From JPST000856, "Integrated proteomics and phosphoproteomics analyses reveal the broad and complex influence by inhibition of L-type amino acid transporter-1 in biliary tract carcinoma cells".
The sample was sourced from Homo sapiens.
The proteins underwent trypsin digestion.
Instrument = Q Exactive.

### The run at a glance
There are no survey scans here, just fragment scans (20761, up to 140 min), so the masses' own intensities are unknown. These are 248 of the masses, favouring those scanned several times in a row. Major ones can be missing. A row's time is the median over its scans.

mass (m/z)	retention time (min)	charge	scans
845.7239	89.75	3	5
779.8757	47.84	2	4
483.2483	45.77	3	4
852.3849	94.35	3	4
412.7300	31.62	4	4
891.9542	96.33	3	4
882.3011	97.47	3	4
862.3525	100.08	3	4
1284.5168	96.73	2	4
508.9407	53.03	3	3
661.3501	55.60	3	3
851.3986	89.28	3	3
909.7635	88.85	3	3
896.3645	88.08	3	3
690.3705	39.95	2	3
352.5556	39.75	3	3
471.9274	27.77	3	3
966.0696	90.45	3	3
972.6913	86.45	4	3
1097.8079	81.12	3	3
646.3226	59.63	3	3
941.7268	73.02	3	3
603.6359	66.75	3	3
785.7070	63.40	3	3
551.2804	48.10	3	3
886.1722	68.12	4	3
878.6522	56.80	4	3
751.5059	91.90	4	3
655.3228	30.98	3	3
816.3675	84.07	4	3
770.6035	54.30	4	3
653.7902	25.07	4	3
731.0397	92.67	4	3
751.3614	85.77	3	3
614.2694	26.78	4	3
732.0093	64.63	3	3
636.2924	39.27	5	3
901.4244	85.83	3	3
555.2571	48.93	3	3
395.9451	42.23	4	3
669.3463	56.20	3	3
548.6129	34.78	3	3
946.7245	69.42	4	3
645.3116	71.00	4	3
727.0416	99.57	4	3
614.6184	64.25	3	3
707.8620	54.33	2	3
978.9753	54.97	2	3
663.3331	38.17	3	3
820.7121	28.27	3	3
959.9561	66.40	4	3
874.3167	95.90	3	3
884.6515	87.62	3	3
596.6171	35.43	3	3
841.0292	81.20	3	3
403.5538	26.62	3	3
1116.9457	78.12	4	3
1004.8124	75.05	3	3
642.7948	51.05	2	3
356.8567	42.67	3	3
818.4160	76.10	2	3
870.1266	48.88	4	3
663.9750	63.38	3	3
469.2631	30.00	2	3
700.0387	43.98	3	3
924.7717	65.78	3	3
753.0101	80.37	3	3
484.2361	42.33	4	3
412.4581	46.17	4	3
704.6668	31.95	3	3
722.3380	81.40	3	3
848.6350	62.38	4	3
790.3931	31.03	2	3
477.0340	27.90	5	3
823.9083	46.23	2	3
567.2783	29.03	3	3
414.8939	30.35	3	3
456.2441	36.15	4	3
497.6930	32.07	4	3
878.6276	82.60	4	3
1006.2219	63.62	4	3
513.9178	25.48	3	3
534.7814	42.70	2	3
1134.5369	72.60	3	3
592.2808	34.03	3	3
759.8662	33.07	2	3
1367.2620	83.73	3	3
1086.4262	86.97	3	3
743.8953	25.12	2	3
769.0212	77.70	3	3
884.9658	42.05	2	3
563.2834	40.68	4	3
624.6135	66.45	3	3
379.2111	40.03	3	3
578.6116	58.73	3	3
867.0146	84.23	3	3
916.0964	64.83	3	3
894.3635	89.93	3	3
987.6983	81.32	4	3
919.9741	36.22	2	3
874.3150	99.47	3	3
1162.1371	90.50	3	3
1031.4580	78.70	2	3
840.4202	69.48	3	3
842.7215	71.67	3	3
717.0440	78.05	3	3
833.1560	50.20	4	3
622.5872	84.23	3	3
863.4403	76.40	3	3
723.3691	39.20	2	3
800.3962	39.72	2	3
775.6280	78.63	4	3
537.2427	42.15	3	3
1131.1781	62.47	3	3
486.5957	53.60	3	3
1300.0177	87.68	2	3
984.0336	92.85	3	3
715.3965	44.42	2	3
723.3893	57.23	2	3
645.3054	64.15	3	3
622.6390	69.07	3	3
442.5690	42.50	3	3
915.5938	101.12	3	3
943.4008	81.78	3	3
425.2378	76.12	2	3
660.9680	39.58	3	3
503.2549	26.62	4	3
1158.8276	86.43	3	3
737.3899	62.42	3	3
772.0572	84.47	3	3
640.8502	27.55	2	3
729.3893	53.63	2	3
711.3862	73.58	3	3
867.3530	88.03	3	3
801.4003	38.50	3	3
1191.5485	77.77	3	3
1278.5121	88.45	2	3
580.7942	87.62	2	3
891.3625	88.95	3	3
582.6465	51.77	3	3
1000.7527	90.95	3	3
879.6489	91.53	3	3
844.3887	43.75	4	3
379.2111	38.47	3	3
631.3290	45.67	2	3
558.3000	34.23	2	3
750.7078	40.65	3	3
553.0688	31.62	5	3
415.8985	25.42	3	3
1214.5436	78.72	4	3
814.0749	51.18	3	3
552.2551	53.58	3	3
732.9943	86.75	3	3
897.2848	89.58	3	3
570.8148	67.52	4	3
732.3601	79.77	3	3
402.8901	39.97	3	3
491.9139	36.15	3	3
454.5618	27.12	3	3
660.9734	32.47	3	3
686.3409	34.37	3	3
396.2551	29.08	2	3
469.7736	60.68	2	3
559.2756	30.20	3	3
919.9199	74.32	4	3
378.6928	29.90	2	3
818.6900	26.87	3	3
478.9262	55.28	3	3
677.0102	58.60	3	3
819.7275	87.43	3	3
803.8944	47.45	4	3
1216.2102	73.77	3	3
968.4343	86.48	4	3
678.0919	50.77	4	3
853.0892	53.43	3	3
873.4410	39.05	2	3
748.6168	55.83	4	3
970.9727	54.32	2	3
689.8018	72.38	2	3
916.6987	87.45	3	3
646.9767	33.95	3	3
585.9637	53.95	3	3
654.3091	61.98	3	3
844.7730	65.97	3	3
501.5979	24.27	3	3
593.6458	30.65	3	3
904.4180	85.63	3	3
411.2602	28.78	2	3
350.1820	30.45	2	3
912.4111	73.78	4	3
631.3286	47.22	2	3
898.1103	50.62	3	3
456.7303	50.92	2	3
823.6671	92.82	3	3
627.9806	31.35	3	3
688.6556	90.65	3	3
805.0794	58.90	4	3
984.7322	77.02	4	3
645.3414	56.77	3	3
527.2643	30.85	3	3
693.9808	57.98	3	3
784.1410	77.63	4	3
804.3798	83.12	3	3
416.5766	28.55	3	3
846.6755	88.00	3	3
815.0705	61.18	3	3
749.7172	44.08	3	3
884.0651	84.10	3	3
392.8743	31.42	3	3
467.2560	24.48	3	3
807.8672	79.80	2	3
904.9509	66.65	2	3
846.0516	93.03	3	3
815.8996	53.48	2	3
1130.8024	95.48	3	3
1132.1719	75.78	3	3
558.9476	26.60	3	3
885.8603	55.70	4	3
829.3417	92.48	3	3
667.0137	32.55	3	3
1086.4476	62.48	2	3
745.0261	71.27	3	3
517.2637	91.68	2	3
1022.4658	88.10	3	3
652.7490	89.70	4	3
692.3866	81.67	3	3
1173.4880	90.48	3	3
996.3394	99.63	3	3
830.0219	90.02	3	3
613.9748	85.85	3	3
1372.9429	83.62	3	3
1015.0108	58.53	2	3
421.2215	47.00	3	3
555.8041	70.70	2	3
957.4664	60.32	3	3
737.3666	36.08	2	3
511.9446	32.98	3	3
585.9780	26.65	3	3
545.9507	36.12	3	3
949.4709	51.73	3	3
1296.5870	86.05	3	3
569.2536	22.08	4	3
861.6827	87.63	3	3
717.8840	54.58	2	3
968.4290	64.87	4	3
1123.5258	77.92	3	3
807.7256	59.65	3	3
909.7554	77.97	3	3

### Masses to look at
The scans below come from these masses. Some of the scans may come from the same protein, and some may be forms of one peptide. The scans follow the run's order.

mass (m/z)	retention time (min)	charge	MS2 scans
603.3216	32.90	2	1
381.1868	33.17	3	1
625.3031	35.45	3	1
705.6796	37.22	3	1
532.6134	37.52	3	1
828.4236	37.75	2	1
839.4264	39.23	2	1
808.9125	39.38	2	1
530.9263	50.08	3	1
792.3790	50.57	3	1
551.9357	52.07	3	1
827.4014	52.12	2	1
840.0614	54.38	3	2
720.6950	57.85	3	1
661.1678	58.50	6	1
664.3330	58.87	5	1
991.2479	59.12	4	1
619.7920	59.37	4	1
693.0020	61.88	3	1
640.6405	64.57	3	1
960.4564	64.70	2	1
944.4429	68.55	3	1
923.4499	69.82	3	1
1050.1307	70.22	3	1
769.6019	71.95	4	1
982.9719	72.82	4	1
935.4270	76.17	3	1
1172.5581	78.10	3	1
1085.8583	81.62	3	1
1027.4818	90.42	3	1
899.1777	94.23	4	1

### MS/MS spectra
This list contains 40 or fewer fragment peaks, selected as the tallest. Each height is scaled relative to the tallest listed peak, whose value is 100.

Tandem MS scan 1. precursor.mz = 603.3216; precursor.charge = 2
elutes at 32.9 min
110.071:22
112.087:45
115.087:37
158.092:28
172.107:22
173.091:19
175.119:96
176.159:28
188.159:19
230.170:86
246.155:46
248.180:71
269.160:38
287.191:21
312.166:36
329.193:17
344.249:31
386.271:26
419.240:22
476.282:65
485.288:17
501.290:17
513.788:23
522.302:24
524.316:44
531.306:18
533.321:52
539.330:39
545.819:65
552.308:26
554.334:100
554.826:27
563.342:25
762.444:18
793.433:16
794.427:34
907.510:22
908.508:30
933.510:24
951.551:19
Best candidate: (+229.16)-GS(+79.97)GRPLPGR
ID confidence: 0.99
Also possible: nothing close
Source protein: Nucleolar protein 9 (NOP9, Q86U38)
Fragment assignments:
immonium R-NH3: 112.087
y1-NH3: 158.092
y1: 175.119
tag ion: 230.170
b1: 287.191
y3-NH3: 312.166
y3: 329.193
y5-NH3: 522.302
y5: 539.330
p-H3PO4++: 554.334

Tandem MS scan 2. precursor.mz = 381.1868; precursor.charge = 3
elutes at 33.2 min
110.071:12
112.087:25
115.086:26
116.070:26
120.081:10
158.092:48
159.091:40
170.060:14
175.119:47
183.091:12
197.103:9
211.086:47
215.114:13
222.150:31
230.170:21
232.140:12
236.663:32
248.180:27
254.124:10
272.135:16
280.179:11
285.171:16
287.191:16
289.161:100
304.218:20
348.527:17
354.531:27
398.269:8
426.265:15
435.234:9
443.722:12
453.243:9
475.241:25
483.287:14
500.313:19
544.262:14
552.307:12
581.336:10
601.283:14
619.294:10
Best candidate: (+229.16)-GRGS(+79.97)WGGR
ID confidence: 0.99
Also possible: nothing close
Source protein: 7SK snRNA methylphosphate capping enzyme (MEPCE, Q7L2J0)
Fragment assignments:
immonium R-NH3: 112.087
y1-NH3: 158.092
immonium W: 159.091
y1: 175.119
y2-NH3: 215.114
b2++: 222.150
tag ion: 230.170
y2: 232.140
y3-NH3: 272.135
b4-H3PO4++: 285.171
b1: 287.191
y3: 289.161
p-H3PO4+++: 348.527
b2-NH3: 426.265
b7-H3PO4++: 435.234
y4: 475.241
b3-NH3: 483.287
b3: 500.313
y5-H3PO4: 544.262
y6-H3PO4: 601.283

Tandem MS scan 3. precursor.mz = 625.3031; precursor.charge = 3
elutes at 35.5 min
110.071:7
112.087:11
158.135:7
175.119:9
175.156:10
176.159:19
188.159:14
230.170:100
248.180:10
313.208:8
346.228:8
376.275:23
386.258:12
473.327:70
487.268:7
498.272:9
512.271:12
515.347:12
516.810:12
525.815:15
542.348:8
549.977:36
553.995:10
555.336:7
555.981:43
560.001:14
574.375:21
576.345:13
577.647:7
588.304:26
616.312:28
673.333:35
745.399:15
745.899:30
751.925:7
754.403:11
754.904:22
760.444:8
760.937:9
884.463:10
Best candidate: no reliable match

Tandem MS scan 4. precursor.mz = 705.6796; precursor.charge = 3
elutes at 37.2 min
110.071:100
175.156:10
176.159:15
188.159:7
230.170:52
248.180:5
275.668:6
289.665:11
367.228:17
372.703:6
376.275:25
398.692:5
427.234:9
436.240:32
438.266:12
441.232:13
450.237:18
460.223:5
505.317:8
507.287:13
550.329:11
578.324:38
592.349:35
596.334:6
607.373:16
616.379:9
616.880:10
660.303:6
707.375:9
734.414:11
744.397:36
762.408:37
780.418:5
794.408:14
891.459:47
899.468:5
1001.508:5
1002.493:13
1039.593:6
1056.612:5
Best candidate: (+229.16)-HASAPS(+79.97)HVQPSDSEK(+229.16)
ID confidence: 0.65
Also possible: (+229.16)-HAS(+79.97)APSHVQPSDSEK(+229.16) 0.35
Too few site-determining ions to place the modification firmly.
Source protein: TBC1 domain family member 4 (TBC1D4, O60343)
Fragment assignments (best match):
immonium H: 110.071
tag ion: 230.170
b4-H2O++: 289.665
b1: 367.228
y1: 376.275
b2: 438.266
b7-H3PO4++: 450.237
y2: 505.317
b3-H2O: 507.287
b4-H2O: 578.324
y3: 592.349
b4: 596.334
y4: 707.375
b6-H3PO4: 762.408
y5: 794.408
y6: 891.459
b7-H3PO4: 899.468
y7-H2O: 1001.508
y7-NH3: 1002.493

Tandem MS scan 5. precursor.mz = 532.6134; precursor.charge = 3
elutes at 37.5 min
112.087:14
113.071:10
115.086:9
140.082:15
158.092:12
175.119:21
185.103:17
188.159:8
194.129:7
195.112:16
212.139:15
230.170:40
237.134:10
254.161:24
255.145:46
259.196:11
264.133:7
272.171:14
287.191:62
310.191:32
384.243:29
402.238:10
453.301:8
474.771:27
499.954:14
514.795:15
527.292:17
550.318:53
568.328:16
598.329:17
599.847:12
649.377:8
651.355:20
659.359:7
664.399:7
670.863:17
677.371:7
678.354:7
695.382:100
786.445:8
Best candidate: (+229.16)-GPPS(+79.97)PRPAGPTPR
ID confidence: 0.99
Also possible: nothing close
Source protein: BTB/POZ domain-containing protein KCTD2 (KCTD2, Q14681)
Fragment assignments:
immonium R-NH3: 112.087
y1-NH3: 158.092
y1: 175.119
int. PP: 195.112
tag ion: 230.170
y2-H2O: 254.161
y2-NH3: 255.145
a1: 259.196
y2: 272.171
b1: 287.191
b2: 384.243
b6-H3PO4++: 402.238
a3: 453.301
y9++: 474.771
p-H3PO4+++: 499.954
b9-H3PO4++: 514.795
y5: 527.292
b4-H3PO4: 550.318
y6: 598.329
y7-H2O: 677.371
y7-NH3: 678.354
y7: 695.382

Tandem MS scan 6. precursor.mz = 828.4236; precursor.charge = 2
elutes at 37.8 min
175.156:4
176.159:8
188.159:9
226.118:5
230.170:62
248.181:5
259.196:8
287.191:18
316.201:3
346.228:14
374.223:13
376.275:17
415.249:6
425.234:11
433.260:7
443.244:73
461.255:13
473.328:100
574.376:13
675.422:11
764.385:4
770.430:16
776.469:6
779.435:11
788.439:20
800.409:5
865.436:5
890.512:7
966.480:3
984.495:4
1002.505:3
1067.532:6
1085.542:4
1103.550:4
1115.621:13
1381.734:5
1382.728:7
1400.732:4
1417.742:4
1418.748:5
Best candidate: (+229.16)-GSS(+79.97)PQNTTTPK(+229.16)
ID confidence: 0.98
Also possible: nothing close
Source protein: Inverted formin-2 (INF2, Q27J81)
Fragment assignments:
int. PQ: 226.118
tag ion: 230.170
a1: 259.196
b1: 287.191
a2: 346.228
b2: 374.223
y1: 376.275
b3-H3PO4: 443.244
y2: 473.328
y3: 574.376
y4: 675.422
y5: 776.469
p-H3PO4++: 779.435
y6: 890.512
b8-H3PO4: 984.495
b9-H3PO4: 1085.542
y8: 1115.621

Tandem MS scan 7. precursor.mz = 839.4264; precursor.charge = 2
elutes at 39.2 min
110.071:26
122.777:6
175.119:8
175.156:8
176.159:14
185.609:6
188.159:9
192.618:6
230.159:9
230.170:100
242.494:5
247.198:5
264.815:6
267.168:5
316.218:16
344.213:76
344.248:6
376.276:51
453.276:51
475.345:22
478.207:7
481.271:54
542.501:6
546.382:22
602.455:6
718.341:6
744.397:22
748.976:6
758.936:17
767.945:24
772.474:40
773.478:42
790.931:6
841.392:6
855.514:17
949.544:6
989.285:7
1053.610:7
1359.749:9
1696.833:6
Best candidate: (+229.16)-NHPM(+15.99)T(+79.97)PEAVK(+229.16)
ID confidence: 0.99
Also possible: nothing close
Source protein: Peroxisomal multifunctional enzyme type 2 (HSD17B4, P51659)
Fragment assignments:
immonium H: 110.071
tag ion: 230.170
a1: 316.218
b1: 344.213
y1: 376.276
a2: 453.276
y2: 475.345
b2: 481.271
y3: 546.382
y5: 772.474
y6-H3PO4: 855.514

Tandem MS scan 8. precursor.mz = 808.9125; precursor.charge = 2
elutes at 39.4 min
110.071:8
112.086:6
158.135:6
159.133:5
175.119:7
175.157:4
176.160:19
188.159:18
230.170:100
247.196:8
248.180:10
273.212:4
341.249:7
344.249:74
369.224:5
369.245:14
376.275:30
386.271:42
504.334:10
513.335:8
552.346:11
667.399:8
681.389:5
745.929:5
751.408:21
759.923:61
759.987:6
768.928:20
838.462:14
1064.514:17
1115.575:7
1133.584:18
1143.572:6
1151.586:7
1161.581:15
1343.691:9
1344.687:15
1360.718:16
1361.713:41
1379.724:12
Best candidate: (+229.16)-RPS(+79.97)EGNYQK(+229.16)
ID confidence: 0.99
Also possible: nothing close
Source protein: F-box/WD repeat-containing protein 11 (FBXW11, Q9UKB1)
Fragment assignments:
immonium R-NH3: 112.086
tag ion: 230.170
y1: 376.275
b1: 386.271
y2: 504.334
b3-H3PO4: 552.346
y3: 667.399
b4-H3PO4: 681.389
p-H3PO4++: 759.923
y5: 838.462
y8-H3PO4: 1133.584
b8-H3PO4: 1143.572

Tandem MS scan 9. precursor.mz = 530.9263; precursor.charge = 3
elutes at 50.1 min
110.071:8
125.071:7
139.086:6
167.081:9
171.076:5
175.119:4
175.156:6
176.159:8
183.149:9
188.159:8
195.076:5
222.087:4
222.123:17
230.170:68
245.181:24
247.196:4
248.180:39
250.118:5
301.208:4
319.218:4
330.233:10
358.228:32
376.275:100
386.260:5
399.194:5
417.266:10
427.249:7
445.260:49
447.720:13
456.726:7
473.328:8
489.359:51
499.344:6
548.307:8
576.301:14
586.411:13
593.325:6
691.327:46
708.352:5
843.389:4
Best candidate: (+229.16)-QSMDM(+15.99)S(+79.97)PIK(+229.16)
ID confidence: 0.99
Also possible: nothing close
Source protein: ATP-dependent RNA helicase DHX8 (DHX8, Q14562)
Fragment assignments:
tag ion: 230.170
y2++: 245.181
a1: 330.233
b1: 358.228
y1: 376.275
a2: 417.266
b2-H2O: 427.249
b2: 445.260
y2: 489.359
a3: 548.307
b3: 576.301
y3: 586.411
b4: 691.327

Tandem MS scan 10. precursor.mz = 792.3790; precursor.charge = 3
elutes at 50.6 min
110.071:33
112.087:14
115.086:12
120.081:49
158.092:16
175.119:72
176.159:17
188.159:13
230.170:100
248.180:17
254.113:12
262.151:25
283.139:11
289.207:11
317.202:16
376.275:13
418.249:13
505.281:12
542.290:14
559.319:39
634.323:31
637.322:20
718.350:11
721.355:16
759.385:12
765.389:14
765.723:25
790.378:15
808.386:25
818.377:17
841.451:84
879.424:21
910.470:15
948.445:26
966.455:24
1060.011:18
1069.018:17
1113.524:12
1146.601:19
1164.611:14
Best candidate: (+229.16)-STSESSASFPRS(+79.97)PGQPSSLR as its M+1 isotope
ID confidence: 0.99
Also possible: nothing close
Source protein: KICSTOR complex protein SZT2 (SZT2, Q5T011)
Fragment assignments:
immonium R-NH3: 112.087
immonium F: 120.081
y1-NH3: 158.092
y1: 175.119
tag ion: 230.170
int. PGQ: 283.139
a1: 289.207
b1: 317.202
b2: 418.249
b3: 505.281
y5-NH3: 542.290
y5: 559.319
b4: 634.323
b12-H3PO4++: 718.350
b5: 721.355
p-H3PO4+++: 759.385
b6-H2O: 790.378
b6: 808.386
y15-H2O++: 818.377
y8: 841.451
b7: 879.424
y9-H3PO4: 910.470
b8-H2O: 948.445
b8: 966.455
b9: 1113.524

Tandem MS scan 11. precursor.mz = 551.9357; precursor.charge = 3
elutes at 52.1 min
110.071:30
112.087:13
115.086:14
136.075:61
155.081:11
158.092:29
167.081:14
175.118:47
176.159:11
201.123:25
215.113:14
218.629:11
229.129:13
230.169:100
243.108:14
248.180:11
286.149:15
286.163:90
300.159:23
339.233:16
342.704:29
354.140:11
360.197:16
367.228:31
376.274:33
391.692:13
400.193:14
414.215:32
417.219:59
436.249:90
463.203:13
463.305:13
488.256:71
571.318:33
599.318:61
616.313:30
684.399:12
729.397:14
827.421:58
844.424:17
Best candidate: (+229.16)-HS(+79.97)YIDLQAGGGAR
ID confidence: 0.99
Also possible: nothing close
Source protein: Protein FAM171A2 (FAM171A2, A8MVW0)
Fragment assignments:
immonium H: 110.071
immonium R-NH3: 112.087
immonium Y: 136.075
y1-NH3: 158.092
y1: 175.118
b2-H3PO4++: 218.629
y2-NH3: 229.129
tag ion: 230.169
int. AGGG: 243.108
y3-NH3: 286.149
b3-H3PO4++: 300.159
a1: 339.233
y4: 360.197
b1: 367.228
y5-NH3: 400.193
b5-H3PO4++: 414.215
y5: 417.219
b2-H3PO4: 436.249
b5++: 463.203
y6: 488.256
b3-H3PO4: 599.318
y7: 616.313
y8: 729.397
b5-H3PO4: 827.421
y9: 844.424

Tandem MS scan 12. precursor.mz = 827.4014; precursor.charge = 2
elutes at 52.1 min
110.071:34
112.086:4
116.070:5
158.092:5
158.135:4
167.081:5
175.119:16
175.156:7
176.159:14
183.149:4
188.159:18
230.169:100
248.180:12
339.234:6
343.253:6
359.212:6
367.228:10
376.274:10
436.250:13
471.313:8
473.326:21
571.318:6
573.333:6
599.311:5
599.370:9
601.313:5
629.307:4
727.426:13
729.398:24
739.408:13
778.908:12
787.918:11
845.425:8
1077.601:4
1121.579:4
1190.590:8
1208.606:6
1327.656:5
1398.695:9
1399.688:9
Same neutral mass as scan 11, at another charge and at about the same time. Recurring here: scan 11's b1, y1 and y8.
Best candidate: (+229.16)-HS(+79.97)YIDLQAGGGAR
ID confidence: 0.85
Also possible: nothing close
Source protein: Protein FAM171A2 (FAM171A2, A8MVW0)
Fragment assignments:
immonium H: 110.071
immonium R-NH3: 112.086
y1-NH3: 158.092
y1: 175.119
tag ion: 230.169
a1: 339.234
b1: 367.228
b2-H3PO4: 436.250
b3-H3PO4: 599.311
y8: 729.398

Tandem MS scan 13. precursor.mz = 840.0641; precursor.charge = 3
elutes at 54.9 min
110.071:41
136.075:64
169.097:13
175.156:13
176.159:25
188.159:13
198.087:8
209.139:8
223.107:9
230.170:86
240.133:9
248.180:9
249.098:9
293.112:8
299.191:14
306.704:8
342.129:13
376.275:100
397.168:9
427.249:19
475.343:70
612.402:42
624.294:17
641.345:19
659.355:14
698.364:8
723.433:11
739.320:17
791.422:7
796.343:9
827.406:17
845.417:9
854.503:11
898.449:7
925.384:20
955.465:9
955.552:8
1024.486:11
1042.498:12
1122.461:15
Best candidate: (+229.16)-SQVN(+0.98)GEAGS(+79.97)YEMTNQHVK(+229.16)
ID confidence: 0.90
Also possible: nothing close
Source protein: CTD small phosphatase-like protein 2 (CTDSPL2, Q05D32)
Fragment assignments:
immonium H: 110.071
immonium Y: 136.075
tag ion: 230.170
int. YE: 293.112
y3++: 306.704
y1: 376.275
b2-H2O: 427.249
y2: 475.343
y3: 612.402
b4-H2O: 641.345
b4: 659.355
b5-H2O: 698.364
y4-NH3: 723.433
b6-H2O: 827.406
b6: 845.417
y5: 854.503
b7-H2O: 898.449
b8-H2O: 955.465
y6: 955.552
b9-H3PO4: 1042.498
b9-H2O: 1122.461

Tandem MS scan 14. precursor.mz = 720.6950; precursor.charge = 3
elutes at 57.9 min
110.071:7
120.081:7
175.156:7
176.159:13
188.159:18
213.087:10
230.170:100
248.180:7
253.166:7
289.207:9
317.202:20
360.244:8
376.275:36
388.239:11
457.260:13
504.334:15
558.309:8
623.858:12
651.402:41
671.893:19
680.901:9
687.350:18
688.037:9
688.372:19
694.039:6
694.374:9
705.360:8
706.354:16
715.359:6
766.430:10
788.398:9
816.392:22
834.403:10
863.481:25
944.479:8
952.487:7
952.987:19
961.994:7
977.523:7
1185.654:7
Best candidate: (+229.16)-SAS(+79.97)TEELRNPDFQK(+229.16)
ID confidence: 0.85
Also possible: (+229.16)-SAST(+79.97)EELRNPDFQK(+229.16) 0.15
Too few site-determining ions to place the modification firmly.
Source protein: KN motif and ankyrin repeat domain-containing protein 1 (KANK1, Q14678)
Fragment assignments (best match):
immonium F: 120.081
int. PD: 213.087
tag ion: 230.170
a1: 289.207
b1: 317.202
a2: 360.244
y1: 376.275
b2: 388.239
b3-H3PO4: 457.260
y2: 504.334
b4-H3PO4: 558.309
y8++: 623.858
y3: 651.402
b5-H3PO4: 687.350
p-H3PO4+++: 688.037
p-H3PO4+++ M+1: 688.372
b11-H3PO4++: 706.354
y4: 766.430
b6-H3PO4: 816.392
y5: 863.481
y6: 977.523

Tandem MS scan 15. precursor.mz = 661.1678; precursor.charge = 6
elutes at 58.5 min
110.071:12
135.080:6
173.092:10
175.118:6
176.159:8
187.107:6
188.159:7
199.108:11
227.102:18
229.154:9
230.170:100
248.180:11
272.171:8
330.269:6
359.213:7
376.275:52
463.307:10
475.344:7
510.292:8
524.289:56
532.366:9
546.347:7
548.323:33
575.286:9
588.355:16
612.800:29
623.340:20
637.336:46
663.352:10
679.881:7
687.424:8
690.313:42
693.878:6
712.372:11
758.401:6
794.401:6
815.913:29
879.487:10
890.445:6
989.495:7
Best candidate: (+229.16)-ESEDK(+229.16)PEIEDVGS(+79.97)DEEEEK(+229.16)K(+229.16)DGDK(+229.16)
ID confidence: 0.90
Also possible: nothing close
Source protein: Heat shock protein HSP 90-alpha (HSP90AA1, P07900)
Fragment assignments:
int. PE-CO: 199.108
int. PE: 227.102
tag ion: 230.170
b1: 359.213
y1: 376.275
b5++: 524.289
y3: 548.323
b3: 575.286
b7++: 637.336
y4: 663.352
b4: 690.313
b8++: 693.878
b9++: 758.401
b10++: 815.913

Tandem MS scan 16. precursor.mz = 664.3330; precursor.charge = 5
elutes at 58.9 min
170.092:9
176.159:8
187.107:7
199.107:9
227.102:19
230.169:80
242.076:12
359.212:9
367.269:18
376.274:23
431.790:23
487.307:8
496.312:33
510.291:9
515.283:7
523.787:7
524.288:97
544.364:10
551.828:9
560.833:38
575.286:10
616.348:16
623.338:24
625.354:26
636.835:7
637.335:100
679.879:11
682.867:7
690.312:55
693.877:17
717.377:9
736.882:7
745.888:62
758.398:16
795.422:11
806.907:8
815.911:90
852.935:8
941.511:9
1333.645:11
Compared with scan 15, the neutral mass is about 644.33 Da lighter. Recurring here: that scan's b3, b4, b5++, b7++, b8++, b9++, b10++ and y1.
Best candidate: (+229.16)-ESEDK(+229.16)PEIEDVGS(+79.97)DEEEEK(+229.16)K(+229.16)
ID confidence: 0.99
Also possible: nothing close
Source protein: Heat shock protein HSP 90-alpha (HSP90AA1, P07900)
Fragment assignments:
int. PE-CO: 199.107
int. PE: 227.102
tag ion: 230.169
b1: 359.212
y2++: 367.269
y1: 376.274
y3++: 431.790
y4-H2O++: 487.307
y4++: 496.312
b5-H2O++: 515.283
b5++: 524.288
y5-H2O++: 551.828
y5++: 560.833
b3: 575.286
y6-H2O++: 616.348
y6++: 625.354
b7++: 637.335
y7++: 682.867
b4: 690.312
b8++: 693.877
y8-H3PO4++: 717.377
y9-H3PO4++: 745.888
b9++: 758.398
y10-H3PO4++: 795.422
b10-H2O++: 806.907
b10++: 815.911
y11-H3PO4++: 852.935

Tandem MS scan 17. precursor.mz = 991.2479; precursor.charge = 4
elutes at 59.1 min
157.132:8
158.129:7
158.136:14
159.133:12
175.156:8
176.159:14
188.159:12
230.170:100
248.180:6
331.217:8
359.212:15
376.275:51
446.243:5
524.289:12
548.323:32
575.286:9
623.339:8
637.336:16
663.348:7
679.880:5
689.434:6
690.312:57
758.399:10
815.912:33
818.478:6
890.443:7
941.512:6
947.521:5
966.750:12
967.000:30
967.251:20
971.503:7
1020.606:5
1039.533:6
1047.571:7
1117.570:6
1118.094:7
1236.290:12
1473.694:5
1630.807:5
The same neutral mass as scan 15, in a different charge state. The peaks in common include that scan's b4, b5++, b7++, b9++, b10++, y1, y3 and y4.
Best candidate: (+229.16)-ESEDK(+229.16)PEIEDVGS(+79.97)DEEEEK(+229.16)K(+229.16)DGDK(+229.16)
ID confidence: 0.99
Also possible: nothing close
Source protein: Heat shock protein HSP 90-alpha (HSP90AA1, P07900)
Fragment assignments:
tag ion: 230.170
a1: 331.217
b1: 359.212
y1: 376.275
b2: 446.243
b5++: 524.289
y3: 548.323
b3: 575.286
b7++: 637.336
y4: 663.348
y6++: 689.434
b4: 690.312
b9++: 758.399
b10++: 815.912
y8++: 818.478
y10++: 947.521
p-H3PO4++++: 966.750
p-H3PO4++++ M+1: 967.000
p-H3PO4++++ M+2: 967.251
y5: 1020.606
b5: 1047.571
b10: 1630.807

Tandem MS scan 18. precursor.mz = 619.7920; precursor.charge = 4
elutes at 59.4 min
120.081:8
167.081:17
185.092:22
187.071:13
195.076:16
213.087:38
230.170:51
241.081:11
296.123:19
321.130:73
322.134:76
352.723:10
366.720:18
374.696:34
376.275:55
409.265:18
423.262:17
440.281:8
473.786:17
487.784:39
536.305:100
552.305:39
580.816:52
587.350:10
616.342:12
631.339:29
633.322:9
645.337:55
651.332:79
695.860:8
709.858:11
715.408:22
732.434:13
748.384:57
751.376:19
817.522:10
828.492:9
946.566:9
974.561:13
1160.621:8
Best candidate: (+229.16)-RAFQLEEGEET(+79.97)EPDC(+57.02)K(+229.16)
ID confidence: 0.99
Also possible: nothing close
Source protein: Coilin (COIL, P38432)
Fragment assignments:
immonium F: 120.081
int. PD-CO: 185.092
int. EG: 187.071
int. PD: 213.087
tag ion: 230.170
b4++: 366.720
y4++: 374.696
y1: 376.275
b5++: 423.262
b2-NH3: 440.281
b6++: 487.784
y2: 536.305
b7++: 552.305
b8++: 580.816
b3-NH3: 587.350
y3-H2O: 633.322
b9++: 645.337
y3: 651.332
b10++: 709.858
b4-NH3: 715.408
b4: 732.434
y4: 748.384
b11-H3PO4++: 751.376
b5-NH3: 828.492
a6: 946.566
b6: 974.561
b8: 1160.621

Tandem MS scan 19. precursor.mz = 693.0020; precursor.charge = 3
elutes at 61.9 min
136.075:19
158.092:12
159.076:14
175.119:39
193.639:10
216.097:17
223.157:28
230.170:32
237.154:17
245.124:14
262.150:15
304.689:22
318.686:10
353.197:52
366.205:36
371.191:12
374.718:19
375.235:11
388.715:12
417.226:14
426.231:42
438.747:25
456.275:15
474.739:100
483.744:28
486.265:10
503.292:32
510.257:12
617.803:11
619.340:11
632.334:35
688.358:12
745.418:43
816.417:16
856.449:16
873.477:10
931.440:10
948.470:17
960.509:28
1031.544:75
Best candidate: (+229.16)-RSYS(+79.97)AGN(+0.98)ASQLEQLSR
ID confidence: 0.90
Also possible: nothing close
Source protein: KN motif and ankyrin repeat domain-containing protein 1 (KANK1, Q14678)
Fragment assignments:
immonium Y: 136.075
y1-NH3: 158.092
int. AS: 159.076
y1: 175.119
b1++: 193.639
int. SQ: 216.097
tag ion: 230.170
b2++: 237.154
y2-NH3: 245.124
y2: 262.150
b3++: 318.686
b4-H3PO4++: 353.197
int. QLE: 371.191
y3: 375.235
b5-H3PO4++: 388.715
b6-H3PO4++: 417.226
b2-NH3: 456.275
b7-H3PO4++: 474.739
y4-NH3: 486.265
y4: 503.292
b8-H3PO4++: 510.257
b10-H3PO4++: 617.803
b3-NH3: 619.340
y5: 632.334
y6: 745.418
y7-NH3: 856.449
y7: 873.477
b7-H3PO4: 948.470
y8: 960.509
y9: 1031.544

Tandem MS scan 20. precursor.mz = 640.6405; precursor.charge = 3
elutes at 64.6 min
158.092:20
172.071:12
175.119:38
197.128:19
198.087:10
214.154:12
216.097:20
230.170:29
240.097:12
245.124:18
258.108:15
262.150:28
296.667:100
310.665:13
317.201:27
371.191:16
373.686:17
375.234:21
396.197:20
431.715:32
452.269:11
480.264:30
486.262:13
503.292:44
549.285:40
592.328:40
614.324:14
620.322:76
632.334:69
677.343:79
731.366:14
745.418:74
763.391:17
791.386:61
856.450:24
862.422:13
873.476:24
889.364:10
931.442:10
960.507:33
Against scan 19, this peptide measures about 157.08 Da lighter. The peaks in common include that scan's y1, y2, y3, y4, y5, y6, y7 and y8.
Best candidate: (+229.16)-SYS(+79.97)AGNASQLEQLSR
ID confidence: 0.99
Also possible: nothing close
Source protein: KN motif and ankyrin repeat domain-containing protein 1 (KANK1, Q14678)
Fragment assignments:
y1-NH3: 158.092
int. GN: 172.071
y1: 175.119
int. SQ-H2O: 198.087
int. SQ: 216.097
tag ion: 230.170
int. EQ-H2O: 240.097
y2-NH3: 245.124
int. EQ: 258.108
y2: 262.150
b1: 317.201
int. QLE: 371.191
y3: 375.234
a2: 452.269
b2: 480.264
y4-NH3: 486.262
y4: 503.292
b3-H3PO4: 549.285
y5-H2O: 614.324
b4-H3PO4: 620.322
y5: 632.334
b5-H3PO4: 677.343
y6: 745.418
b6-H3PO4: 791.386
y7-NH3: 856.450
b7-H3PO4: 862.422
y7: 873.476
b6: 889.364
y8: 960.507

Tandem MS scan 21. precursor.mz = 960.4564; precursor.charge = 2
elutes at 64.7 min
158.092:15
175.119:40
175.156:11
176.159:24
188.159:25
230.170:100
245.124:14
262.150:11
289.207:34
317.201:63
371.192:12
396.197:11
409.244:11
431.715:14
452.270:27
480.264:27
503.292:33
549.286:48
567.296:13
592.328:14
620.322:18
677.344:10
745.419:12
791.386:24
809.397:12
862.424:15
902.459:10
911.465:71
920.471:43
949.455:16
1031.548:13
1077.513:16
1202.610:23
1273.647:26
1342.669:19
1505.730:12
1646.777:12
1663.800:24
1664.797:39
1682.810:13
Same neutral mass as scan 20, at another charge and at about the same time. The peaks in common include scan 20's b1, b2, y1, y2, y4 and y6.
Best candidate: (+229.16)-SYS(+79.97)AGNASQLEQLSR
ID confidence: 0.99
Also possible: nothing close
Source protein: KN motif and ankyrin repeat domain-containing protein 1 (KANK1, Q14678)
Fragment assignments:
y1-NH3: 158.092
y1: 175.119
tag ion: 230.170
y2-NH3: 245.124
y2: 262.150
a1: 289.207
b1: 317.201
int. QLE: 371.192
a2: 452.270
b2: 480.264
y4: 503.292
b3-H3PO4: 549.286
b4-H3PO4: 620.322
b5-H3PO4: 677.344
y6: 745.419
b6-H3PO4: 791.386
b7-H3PO4: 862.424
p-H3PO4++: 911.465
b8-H3PO4: 949.455
y9: 1031.548
b9-H3PO4: 1077.513
y11: 1202.610
y12: 1273.647
y13-H3PO4: 1342.669
y14-H3PO4: 1505.730

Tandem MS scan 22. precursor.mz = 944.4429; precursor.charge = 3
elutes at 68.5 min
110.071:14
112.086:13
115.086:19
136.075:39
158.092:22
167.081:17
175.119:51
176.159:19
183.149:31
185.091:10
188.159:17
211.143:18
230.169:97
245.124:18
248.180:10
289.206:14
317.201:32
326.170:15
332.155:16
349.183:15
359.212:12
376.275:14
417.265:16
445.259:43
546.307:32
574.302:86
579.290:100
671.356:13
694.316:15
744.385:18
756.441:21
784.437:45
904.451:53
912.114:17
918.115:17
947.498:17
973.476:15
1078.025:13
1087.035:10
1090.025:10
Best candidate: (+229.16)-SQEPIYSEEASGPRS(+79.97)PLDMVSSR
ID confidence: 0.90
Also possible: (+229.16)-SQEPIYS(+79.97)EEASGPRSPLDMVSSR 0.05
Too few site-determining ions to place the modification firmly.
Source protein: KICSTOR complex protein SZT2 (SZT2, Q5T011)
Fragment assignments (best match):
immonium R-NH3: 112.086
immonium Y: 136.075
y1-NH3: 158.092
y1: 175.119
int. PI-CO: 183.149
int. PI: 211.143
tag ion: 230.169
y2-NH3: 245.124
a1: 289.206
b1: 317.201
int. PLD: 326.170
y3-NH3: 332.155
y3: 349.183
a2: 417.265
b2: 445.259
a3: 546.307
b3: 574.302
y5: 579.290
b4: 671.356
y6: 694.316
a5: 756.441
b5: 784.437
y8: 904.451
b6: 947.498
y9-H3PO4: 973.476
b18-H3PO4++: 1078.025

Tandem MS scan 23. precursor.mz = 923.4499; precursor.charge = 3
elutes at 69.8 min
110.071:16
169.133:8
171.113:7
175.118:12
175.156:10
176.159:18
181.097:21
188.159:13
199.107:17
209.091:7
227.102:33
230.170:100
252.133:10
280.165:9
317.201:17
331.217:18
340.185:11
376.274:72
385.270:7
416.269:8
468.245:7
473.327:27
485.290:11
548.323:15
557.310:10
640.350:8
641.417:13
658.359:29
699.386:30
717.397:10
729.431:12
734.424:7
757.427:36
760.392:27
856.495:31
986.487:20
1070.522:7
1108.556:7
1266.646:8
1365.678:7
Best candidate: (+229.16)-SVS(+79.97)VDIRRT(+79.97)PEEEFSVGDK(+229.16)
ID confidence: 0.90
Also possible: nothing close
Source protein: Ankyrin repeat domain-containing protein 11 (ANKRD11, Q6UB99)
Fragment assignments:
tag ion: 230.170
b1: 317.201
y1: 376.274
b2: 416.269
b3-H3PO4: 485.290
y3: 548.323
b5-H3PO4: 699.386
y5-NH3: 717.397
y5: 734.424
y14++: 986.487
y10: 1365.678

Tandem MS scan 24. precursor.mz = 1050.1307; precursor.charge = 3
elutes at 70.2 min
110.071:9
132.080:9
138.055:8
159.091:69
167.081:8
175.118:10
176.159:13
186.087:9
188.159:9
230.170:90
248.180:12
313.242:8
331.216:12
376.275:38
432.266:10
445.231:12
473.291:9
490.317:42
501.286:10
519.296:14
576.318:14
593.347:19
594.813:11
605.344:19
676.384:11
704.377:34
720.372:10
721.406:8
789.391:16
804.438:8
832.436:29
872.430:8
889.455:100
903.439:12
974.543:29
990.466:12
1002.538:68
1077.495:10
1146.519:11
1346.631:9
Best candidate: (+229.16)-TTSGQQGIWTSTES(+79.97)LSSSNS(+79.97)DDNK(+229.16)
ID confidence: 0.25
Also possible: (+229.16)-TTSGQQGIWTSTESLS(+79.97)SSNS(+79.97)DDNK(+229.16) 0.20; (+229.16)-TTSGQQGIWTS(+79.97)TESLSSSNS(+79.97)DDNK(+229.16) 0.20; (+229.16)-TTSGQQGIWT(+79.97)STESLSSSNS(+79.97)DDNK(+229.16) 0.20
Too few site-determining ions to place the modification firmly.
Source protein: KN motif and ankyrin repeat domain-containing protein 1 (KANK1, Q14678)
Fragment assignments (best match):
immonium W: 159.091
int. GQ: 186.087
tag ion: 230.170
b1: 331.216
y1: 376.275
b2: 432.266
y2-NH3: 473.291
y2: 490.317
b3-H2O: 501.286
b3: 519.296
b4: 576.318
y3: 605.344
a5: 676.384
b5: 704.377
y4: 720.372
y5-H3PO4: 789.391
a6: 804.438
b6: 832.436
b7-NH3: 872.430
b7: 889.455
y6-H3PO4: 903.439
a8: 974.543
y7-H3PO4: 990.466
b8: 1002.538
y8-H3PO4: 1077.495

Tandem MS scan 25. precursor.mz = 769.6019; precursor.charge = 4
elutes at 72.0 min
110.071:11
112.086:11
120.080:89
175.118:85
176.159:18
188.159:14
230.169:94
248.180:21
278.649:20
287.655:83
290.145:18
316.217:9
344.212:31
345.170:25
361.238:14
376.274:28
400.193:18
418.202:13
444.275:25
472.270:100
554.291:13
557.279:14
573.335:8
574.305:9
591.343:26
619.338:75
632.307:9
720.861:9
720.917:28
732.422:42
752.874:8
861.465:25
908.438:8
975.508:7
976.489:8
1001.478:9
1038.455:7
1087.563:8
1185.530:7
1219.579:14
Best candidate: (+229.16)-NQFLENEDTK(+229.16)FS(+79.97)LS(+79.97)DDQRDR
ID confidence: 0.50
Also possible: (+229.16)-NQFLENEDT(+79.97)K(+229.16)FSLS(+79.97)DDQRDR 0.25; (+229.16)-NQFLENEDT(+79.97)K(+229.16)FS(+79.97)LSDDQRDR 0.20
Too few site-determining ions to place the modification firmly.
Source protein: Ankyrin repeat domain-containing protein 11 (ANKRD11, Q6UB99)
Fragment assignments (best match):
immonium R-NH3: 112.086
immonium F: 120.080
y1: 175.118
tag ion: 230.169
y4-H2O++: 278.649
y4++: 287.655
y2: 290.145
a1: 316.217
b1: 344.212
y5++: 345.170
int. DQR: 400.193
a2: 444.275
b2: 472.270
y4-NH3: 557.279
y4: 574.305
a3: 591.343
b3: 619.338
b4: 732.422
b5: 861.465
b6: 975.508
b8: 1219.579

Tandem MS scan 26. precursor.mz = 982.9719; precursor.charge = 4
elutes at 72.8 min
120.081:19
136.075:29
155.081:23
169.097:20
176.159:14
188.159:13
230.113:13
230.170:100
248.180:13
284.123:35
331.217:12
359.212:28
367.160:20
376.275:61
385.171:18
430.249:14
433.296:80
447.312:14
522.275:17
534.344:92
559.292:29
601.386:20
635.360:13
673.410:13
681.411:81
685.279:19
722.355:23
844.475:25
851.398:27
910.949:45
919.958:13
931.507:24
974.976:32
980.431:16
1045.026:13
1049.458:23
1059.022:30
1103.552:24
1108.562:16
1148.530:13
Best candidate: (+229.16)-EAEYEES(+79.97)VAK(+229.16)EDQPAVPGETQGDSYFTGK(+229.16)
ID confidence: 0.98
Also possible: nothing close
Source protein: WD repeat-containing protein 3 (WDR3, Q9UNX4)
Fragment assignments:
immonium F: 120.081
immonium Y: 136.075
int. PG: 155.081
int. PA: 169.097
int. TQ: 230.113
tag ion: 230.170
int. PGE: 284.123
a1: 331.217
b1: 359.212
y1: 376.275
int. PGET: 385.171
b2: 430.249
y2: 433.296
y3: 534.344
b3: 559.292
y4: 681.411
b4: 722.355
y5: 844.475
b5: 851.398
b12-H3PO4++: 910.949
y6: 931.507
b13-H3PO4++: 974.976
b6: 980.431
b7-H3PO4: 1049.458
b15-H3PO4++: 1059.022
y8: 1103.552
b16-H3PO4++: 1108.562
b8-H3PO4: 1148.530

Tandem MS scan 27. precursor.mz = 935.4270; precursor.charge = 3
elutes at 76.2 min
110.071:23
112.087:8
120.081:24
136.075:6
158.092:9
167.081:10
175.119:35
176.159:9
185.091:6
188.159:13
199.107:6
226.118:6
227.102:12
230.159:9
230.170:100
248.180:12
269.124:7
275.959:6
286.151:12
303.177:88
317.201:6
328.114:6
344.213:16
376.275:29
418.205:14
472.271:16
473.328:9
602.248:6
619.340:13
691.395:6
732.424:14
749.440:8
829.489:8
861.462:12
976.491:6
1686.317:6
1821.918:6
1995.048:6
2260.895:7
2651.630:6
Best candidate: (+229.16)-NQFLENEDTK(+229.16)FS(+79.97)LS(+79.97)DDQR
ID confidence: 0.50
Also possible: (+229.16)-NQFLENEDT(+79.97)K(+229.16)FSLS(+79.97)DDQR 0.40; (+229.16)-NQFLENEDT(+79.97)K(+229.16)FS(+79.97)LSDDQR 0.05
Too few site-determining ions to place the modification firmly.
Source protein: Ankyrin repeat domain-containing protein 11 (ANKRD11, Q6UB99)
Fragment assignments (best match):
immonium R-NH3: 112.087
immonium F: 120.081
y1-NH3: 158.092
y1: 175.119
tag ion: 230.170
y2-NH3: 286.151
y2: 303.177
b1: 344.213
y3: 418.205
b2: 472.271
y5-H3PO4: 602.248
b3: 619.340
b4: 732.424
b5: 861.462

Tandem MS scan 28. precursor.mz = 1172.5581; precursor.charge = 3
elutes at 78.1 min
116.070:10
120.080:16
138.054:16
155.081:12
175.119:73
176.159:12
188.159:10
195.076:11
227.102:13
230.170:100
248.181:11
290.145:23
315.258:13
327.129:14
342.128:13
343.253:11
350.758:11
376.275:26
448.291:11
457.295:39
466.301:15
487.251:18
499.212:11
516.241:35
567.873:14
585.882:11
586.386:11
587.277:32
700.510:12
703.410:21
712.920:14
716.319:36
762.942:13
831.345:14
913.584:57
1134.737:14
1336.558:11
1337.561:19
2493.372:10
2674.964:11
Best candidate: (+229.16)-IK(+229.16)GSS(+79.97)PGIQDTLEAEDGAFETDEAPEDR
ID confidence: 0.60
Also possible: (+229.16)-IK(+229.16)GS(+79.97)SPGIQDTLEAEDGAFETDEAPEDR 0.20; (+229.16)-IK(+229.16)GSSPGIQDT(+79.97)LEAEDGAFETDEAPEDR 0.10
Too few site-determining ions to place the modification firmly.
Source protein: WD repeat-containing protein 3 (WDR3, Q9UNX4)
Fragment assignments (best match):
immonium F: 120.080
int. PG: 155.081
y1: 175.119
int. PE: 227.102
tag ion: 230.170
y2: 290.145
a1: 315.258
int. PED: 342.128
b1: 343.253
b2++: 350.758
b5-H3PO4++: 457.295
y4-NH3: 499.212
y4: 516.241
y5: 587.277
b2: 700.510
y6: 716.319
b11-H3PO4++: 762.942
y7: 831.345
b5-H3PO4: 913.584
y12: 1336.558

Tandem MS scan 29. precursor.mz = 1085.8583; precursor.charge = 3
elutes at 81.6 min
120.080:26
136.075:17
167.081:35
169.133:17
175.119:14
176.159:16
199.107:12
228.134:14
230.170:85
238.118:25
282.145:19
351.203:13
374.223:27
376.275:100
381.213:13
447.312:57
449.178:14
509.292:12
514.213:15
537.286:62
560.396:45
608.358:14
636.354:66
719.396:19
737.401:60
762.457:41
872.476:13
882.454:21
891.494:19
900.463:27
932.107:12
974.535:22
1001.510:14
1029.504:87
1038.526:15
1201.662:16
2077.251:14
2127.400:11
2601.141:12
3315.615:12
Best candidate: (+229.16)-GSYVTYEPT(+79.97)EGEPSAIVQM(+15.99)ESDLAK(+229.16)
ID confidence: 0.45
Also possible: (+229.16)-GSYVTYEPTEGEPS(+79.97)AIVQM(+15.99)ESDLAK(+229.16) 0.45
Too few site-determining ions to place the modification firmly.
Source protein: Small cell adhesion glycoprotein (SMAGP, Q0VAQ4)
Fragment assignments (best match):
immonium Y: 136.075
int. VQ: 228.134
tag ion: 230.170
b2: 374.223
y1: 376.275
y2: 447.312
a3: 509.292
b3: 537.286
y3: 560.396
a4: 608.358
b4: 636.354
b5-H2O: 719.396
b5: 737.401
y5: 762.457
b6-H2O: 882.454
y6: 891.494
b6: 900.463
y7-CH4SO: 974.535
a7: 1001.510
b7: 1029.504
y7: 1038.526
y9-CH4SO: 1201.662

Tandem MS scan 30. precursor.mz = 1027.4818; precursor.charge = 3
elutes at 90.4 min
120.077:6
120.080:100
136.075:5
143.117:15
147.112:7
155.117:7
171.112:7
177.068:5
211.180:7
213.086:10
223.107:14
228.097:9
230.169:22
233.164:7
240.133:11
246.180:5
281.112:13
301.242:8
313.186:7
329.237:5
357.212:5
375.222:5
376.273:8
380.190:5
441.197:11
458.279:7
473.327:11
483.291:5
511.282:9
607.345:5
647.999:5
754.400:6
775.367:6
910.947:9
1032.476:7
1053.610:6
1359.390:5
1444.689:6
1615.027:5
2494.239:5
Best candidate: unassigned

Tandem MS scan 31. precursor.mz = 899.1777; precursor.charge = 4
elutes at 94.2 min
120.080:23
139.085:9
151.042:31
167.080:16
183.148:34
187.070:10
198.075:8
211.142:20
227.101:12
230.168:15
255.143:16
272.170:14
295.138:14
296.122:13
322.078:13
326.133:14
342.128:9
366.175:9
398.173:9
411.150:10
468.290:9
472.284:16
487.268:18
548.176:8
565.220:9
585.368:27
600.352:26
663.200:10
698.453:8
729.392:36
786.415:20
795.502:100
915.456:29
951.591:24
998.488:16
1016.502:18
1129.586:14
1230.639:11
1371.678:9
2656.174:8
Best candidate: (+229.16)-AEGIEGETLTAS(+79.97)PQAPGS(+79.97)PEDSEGVPLISLPR
ID confidence: 0.40
Also possible: (+229.16)-AEGIEGETLTASPQAPGS(+79.97)PEDS(+79.97)EGVPLISLPR 0.35; (+229.16)-AEGIEGETLTAS(+79.97)PQAPGSPEDS(+79.97)EGVPLISLPR 0.10
Too few site-determining ions to place the modification firmly.
Source protein: KICSTOR complex protein SZT2 (SZT2, Q5T011)
Fragment assignments (best match):
int. PL-CO: 183.148
int. EG: 187.070
int. PL: 211.142
int. PE: 227.101
tag ion: 230.168
y2-NH3: 255.143
y2: 272.170
int. PGS(+79.97): 322.078
int. PED: 342.128
y4: 472.284
b3: 487.268
int. PGS(+79.97)PE: 548.176
y5: 585.368
b4: 600.352
int. PGS(+79.97)PED: 663.200
y6: 698.453
b5: 729.392
b6: 786.415
y7: 795.502
b7: 915.456
y9: 951.591
b8-H2O: 998.488
b8: 1016.502
b9: 1129.586
b10: 1230.639

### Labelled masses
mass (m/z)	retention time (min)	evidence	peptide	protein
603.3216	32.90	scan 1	(+229.16)-GS(+79.97)GRPLPGR	NOP9
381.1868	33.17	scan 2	(+229.16)-GRGS(+79.97)WGGR	MEPCE
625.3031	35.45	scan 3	unlabelled	-
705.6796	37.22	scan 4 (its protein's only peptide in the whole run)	(+229.16)-HASAPS(+79.97)HVQPSDSEK(+229.16) (site uncertain)	TBC1D4 (rests on one peptide)
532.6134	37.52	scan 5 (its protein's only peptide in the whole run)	(+229.16)-GPPS(+79.97)PRPAGPTPR	KCTD2 (rests on one peptide)
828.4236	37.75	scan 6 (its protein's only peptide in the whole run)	(+229.16)-GSS(+79.97)PQNTTTPK(+229.16)	INF2 (rests on one peptide)
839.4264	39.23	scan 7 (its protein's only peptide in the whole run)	(+229.16)-NHPM(+15.99)T(+79.97)PEAVK(+229.16)	HSD17B4 (rests on one peptide)
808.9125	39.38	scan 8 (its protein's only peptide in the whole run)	(+229.16)-RPS(+79.97)EGNYQK(+229.16)	FBXW11 (rests on one peptide)
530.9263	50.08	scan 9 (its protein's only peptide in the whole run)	(+229.16)-QSMDM(+15.99)S(+79.97)PIK(+229.16)	DHX8 (rests on one peptide)
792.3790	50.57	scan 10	(+229.16)-STSESSASFPRS(+79.97)PGQPSSLR as its M+1 isotope	SZT2
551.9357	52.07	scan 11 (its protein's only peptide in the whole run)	(+229.16)-HS(+79.97)YIDLQAGGGAR	FAM171A2 (rests on one peptide)
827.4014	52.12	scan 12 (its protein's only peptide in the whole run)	(+229.16)-HS(+79.97)YIDLQAGGGAR	FAM171A2 (rests on one peptide)
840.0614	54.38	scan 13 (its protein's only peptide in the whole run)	(+229.16)-SQVN(+0.98)GEAGS(+79.97)YEMTNQHVK(+229.16)	CTDSPL2 (rests on one peptide)
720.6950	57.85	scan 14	(+229.16)-SAS(+79.97)TEELRNPDFQK(+229.16) (site uncertain)	KANK1
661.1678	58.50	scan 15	(+229.16)-ESEDK(+229.16)PEIEDVGS(+79.97)DEEEEK(+229.16)K(+229.16)DGDK(+229.16)	HSP90AA1
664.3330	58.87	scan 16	(+229.16)-ESEDK(+229.16)PEIEDVGS(+79.97)DEEEEK(+229.16)K(+229.16)	HSP90AA1
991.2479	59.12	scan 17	(+229.16)-ESEDK(+229.16)PEIEDVGS(+79.97)DEEEEK(+229.16)K(+229.16)DGDK(+229.16)	HSP90AA1
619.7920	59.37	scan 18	(+229.16)-RAFQLEEGEET(+79.97)EPDC(+57.02)K(+229.16)	COIL
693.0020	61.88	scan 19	(+229.16)-RSYS(+79.97)AGN(+0.98)ASQLEQLSR	KANK1
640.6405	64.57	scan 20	(+229.16)-SYS(+79.97)AGNASQLEQLSR	KANK1
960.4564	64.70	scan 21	(+229.16)-SYS(+79.97)AGNASQLEQLSR	KANK1
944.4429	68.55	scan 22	(+229.16)-SQEPIYSEEASGPRS(+79.97)PLDMVSSR (site uncertain)	SZT2
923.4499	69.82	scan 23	(+229.16)-SVS(+79.97)VDIRRT(+79.97)PEEEFSVGDK(+229.16)	ANKRD11
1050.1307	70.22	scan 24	(+229.16)-TTSGQQGIWTSTES(+79.97)LSSSNS(+79.97)DDNK(+229.16) (site uncertain)	KANK1
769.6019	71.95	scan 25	(+229.16)-NQFLENEDTK(+229.16)FS(+79.97)LS(+79.97)DDQRDR (site uncertain)	ANKRD11
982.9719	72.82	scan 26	(+229.16)-EAEYEES(+79.97)VAK(+229.16)EDQPAVPGETQGDSYFTGK(+229.16)	WDR3
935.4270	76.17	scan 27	(+229.16)-NQFLENEDTK(+229.16)FS(+79.97)LS(+79.97)DDQR (site uncertain)	ANKRD11
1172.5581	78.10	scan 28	(+229.16)-IK(+229.16)GSS(+79.97)PGIQDTLEAEDGAFETDEAPEDR (site uncertain)	WDR3
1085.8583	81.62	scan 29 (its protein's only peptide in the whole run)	(+229.16)-GSYVTYEPT(+79.97)EGEPSAIVQM(+15.99)ESDLAK(+229.16) (site uncertain)	SMAGP (rests on one peptide)
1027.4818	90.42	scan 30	unlabelled	-
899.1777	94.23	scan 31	(+229.16)-AEGIEGETLTAS(+79.97)PQAPGS(+79.97)PEDSEGVPLISLPR (site uncertain)	SZT2

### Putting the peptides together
- Scans 10, 22 and 31: 3 peptides of KICSTOR complex protein SZT2 (SZT2, Q5T011). These scans cover residues 1640-1659, 1808-1839 and 2122-2144 of its 3432 residues.
- Scans 14, 19, 20, 21 and 24: 4 peptides of KN motif and ankyrin repeat domain-containing protein 1 (KANK1, Q14678). These scans cover residues 78-101, 322-337 and 879-892 of its 1352 residues.
- Scans 15, 16 and 17: 2 peptides of Heat shock protein HSP 90-alpha (HSP90AA1, P07900). These scans cover residues 251-274 of its 732 residues.
- Scans 23, 25 and 27: 3 peptides of Ankyrin repeat domain-containing protein 11 (ANKRD11, Q6UB99). These scans cover residues 821-840 and 1790-1808 of its 2663 residues.
- Scans 26 and 28: 2 peptides of WD repeat-containing protein 3 (WDR3, Q9UNX4). These scans cover residues 237-264 and 720-748 of its 943 residues.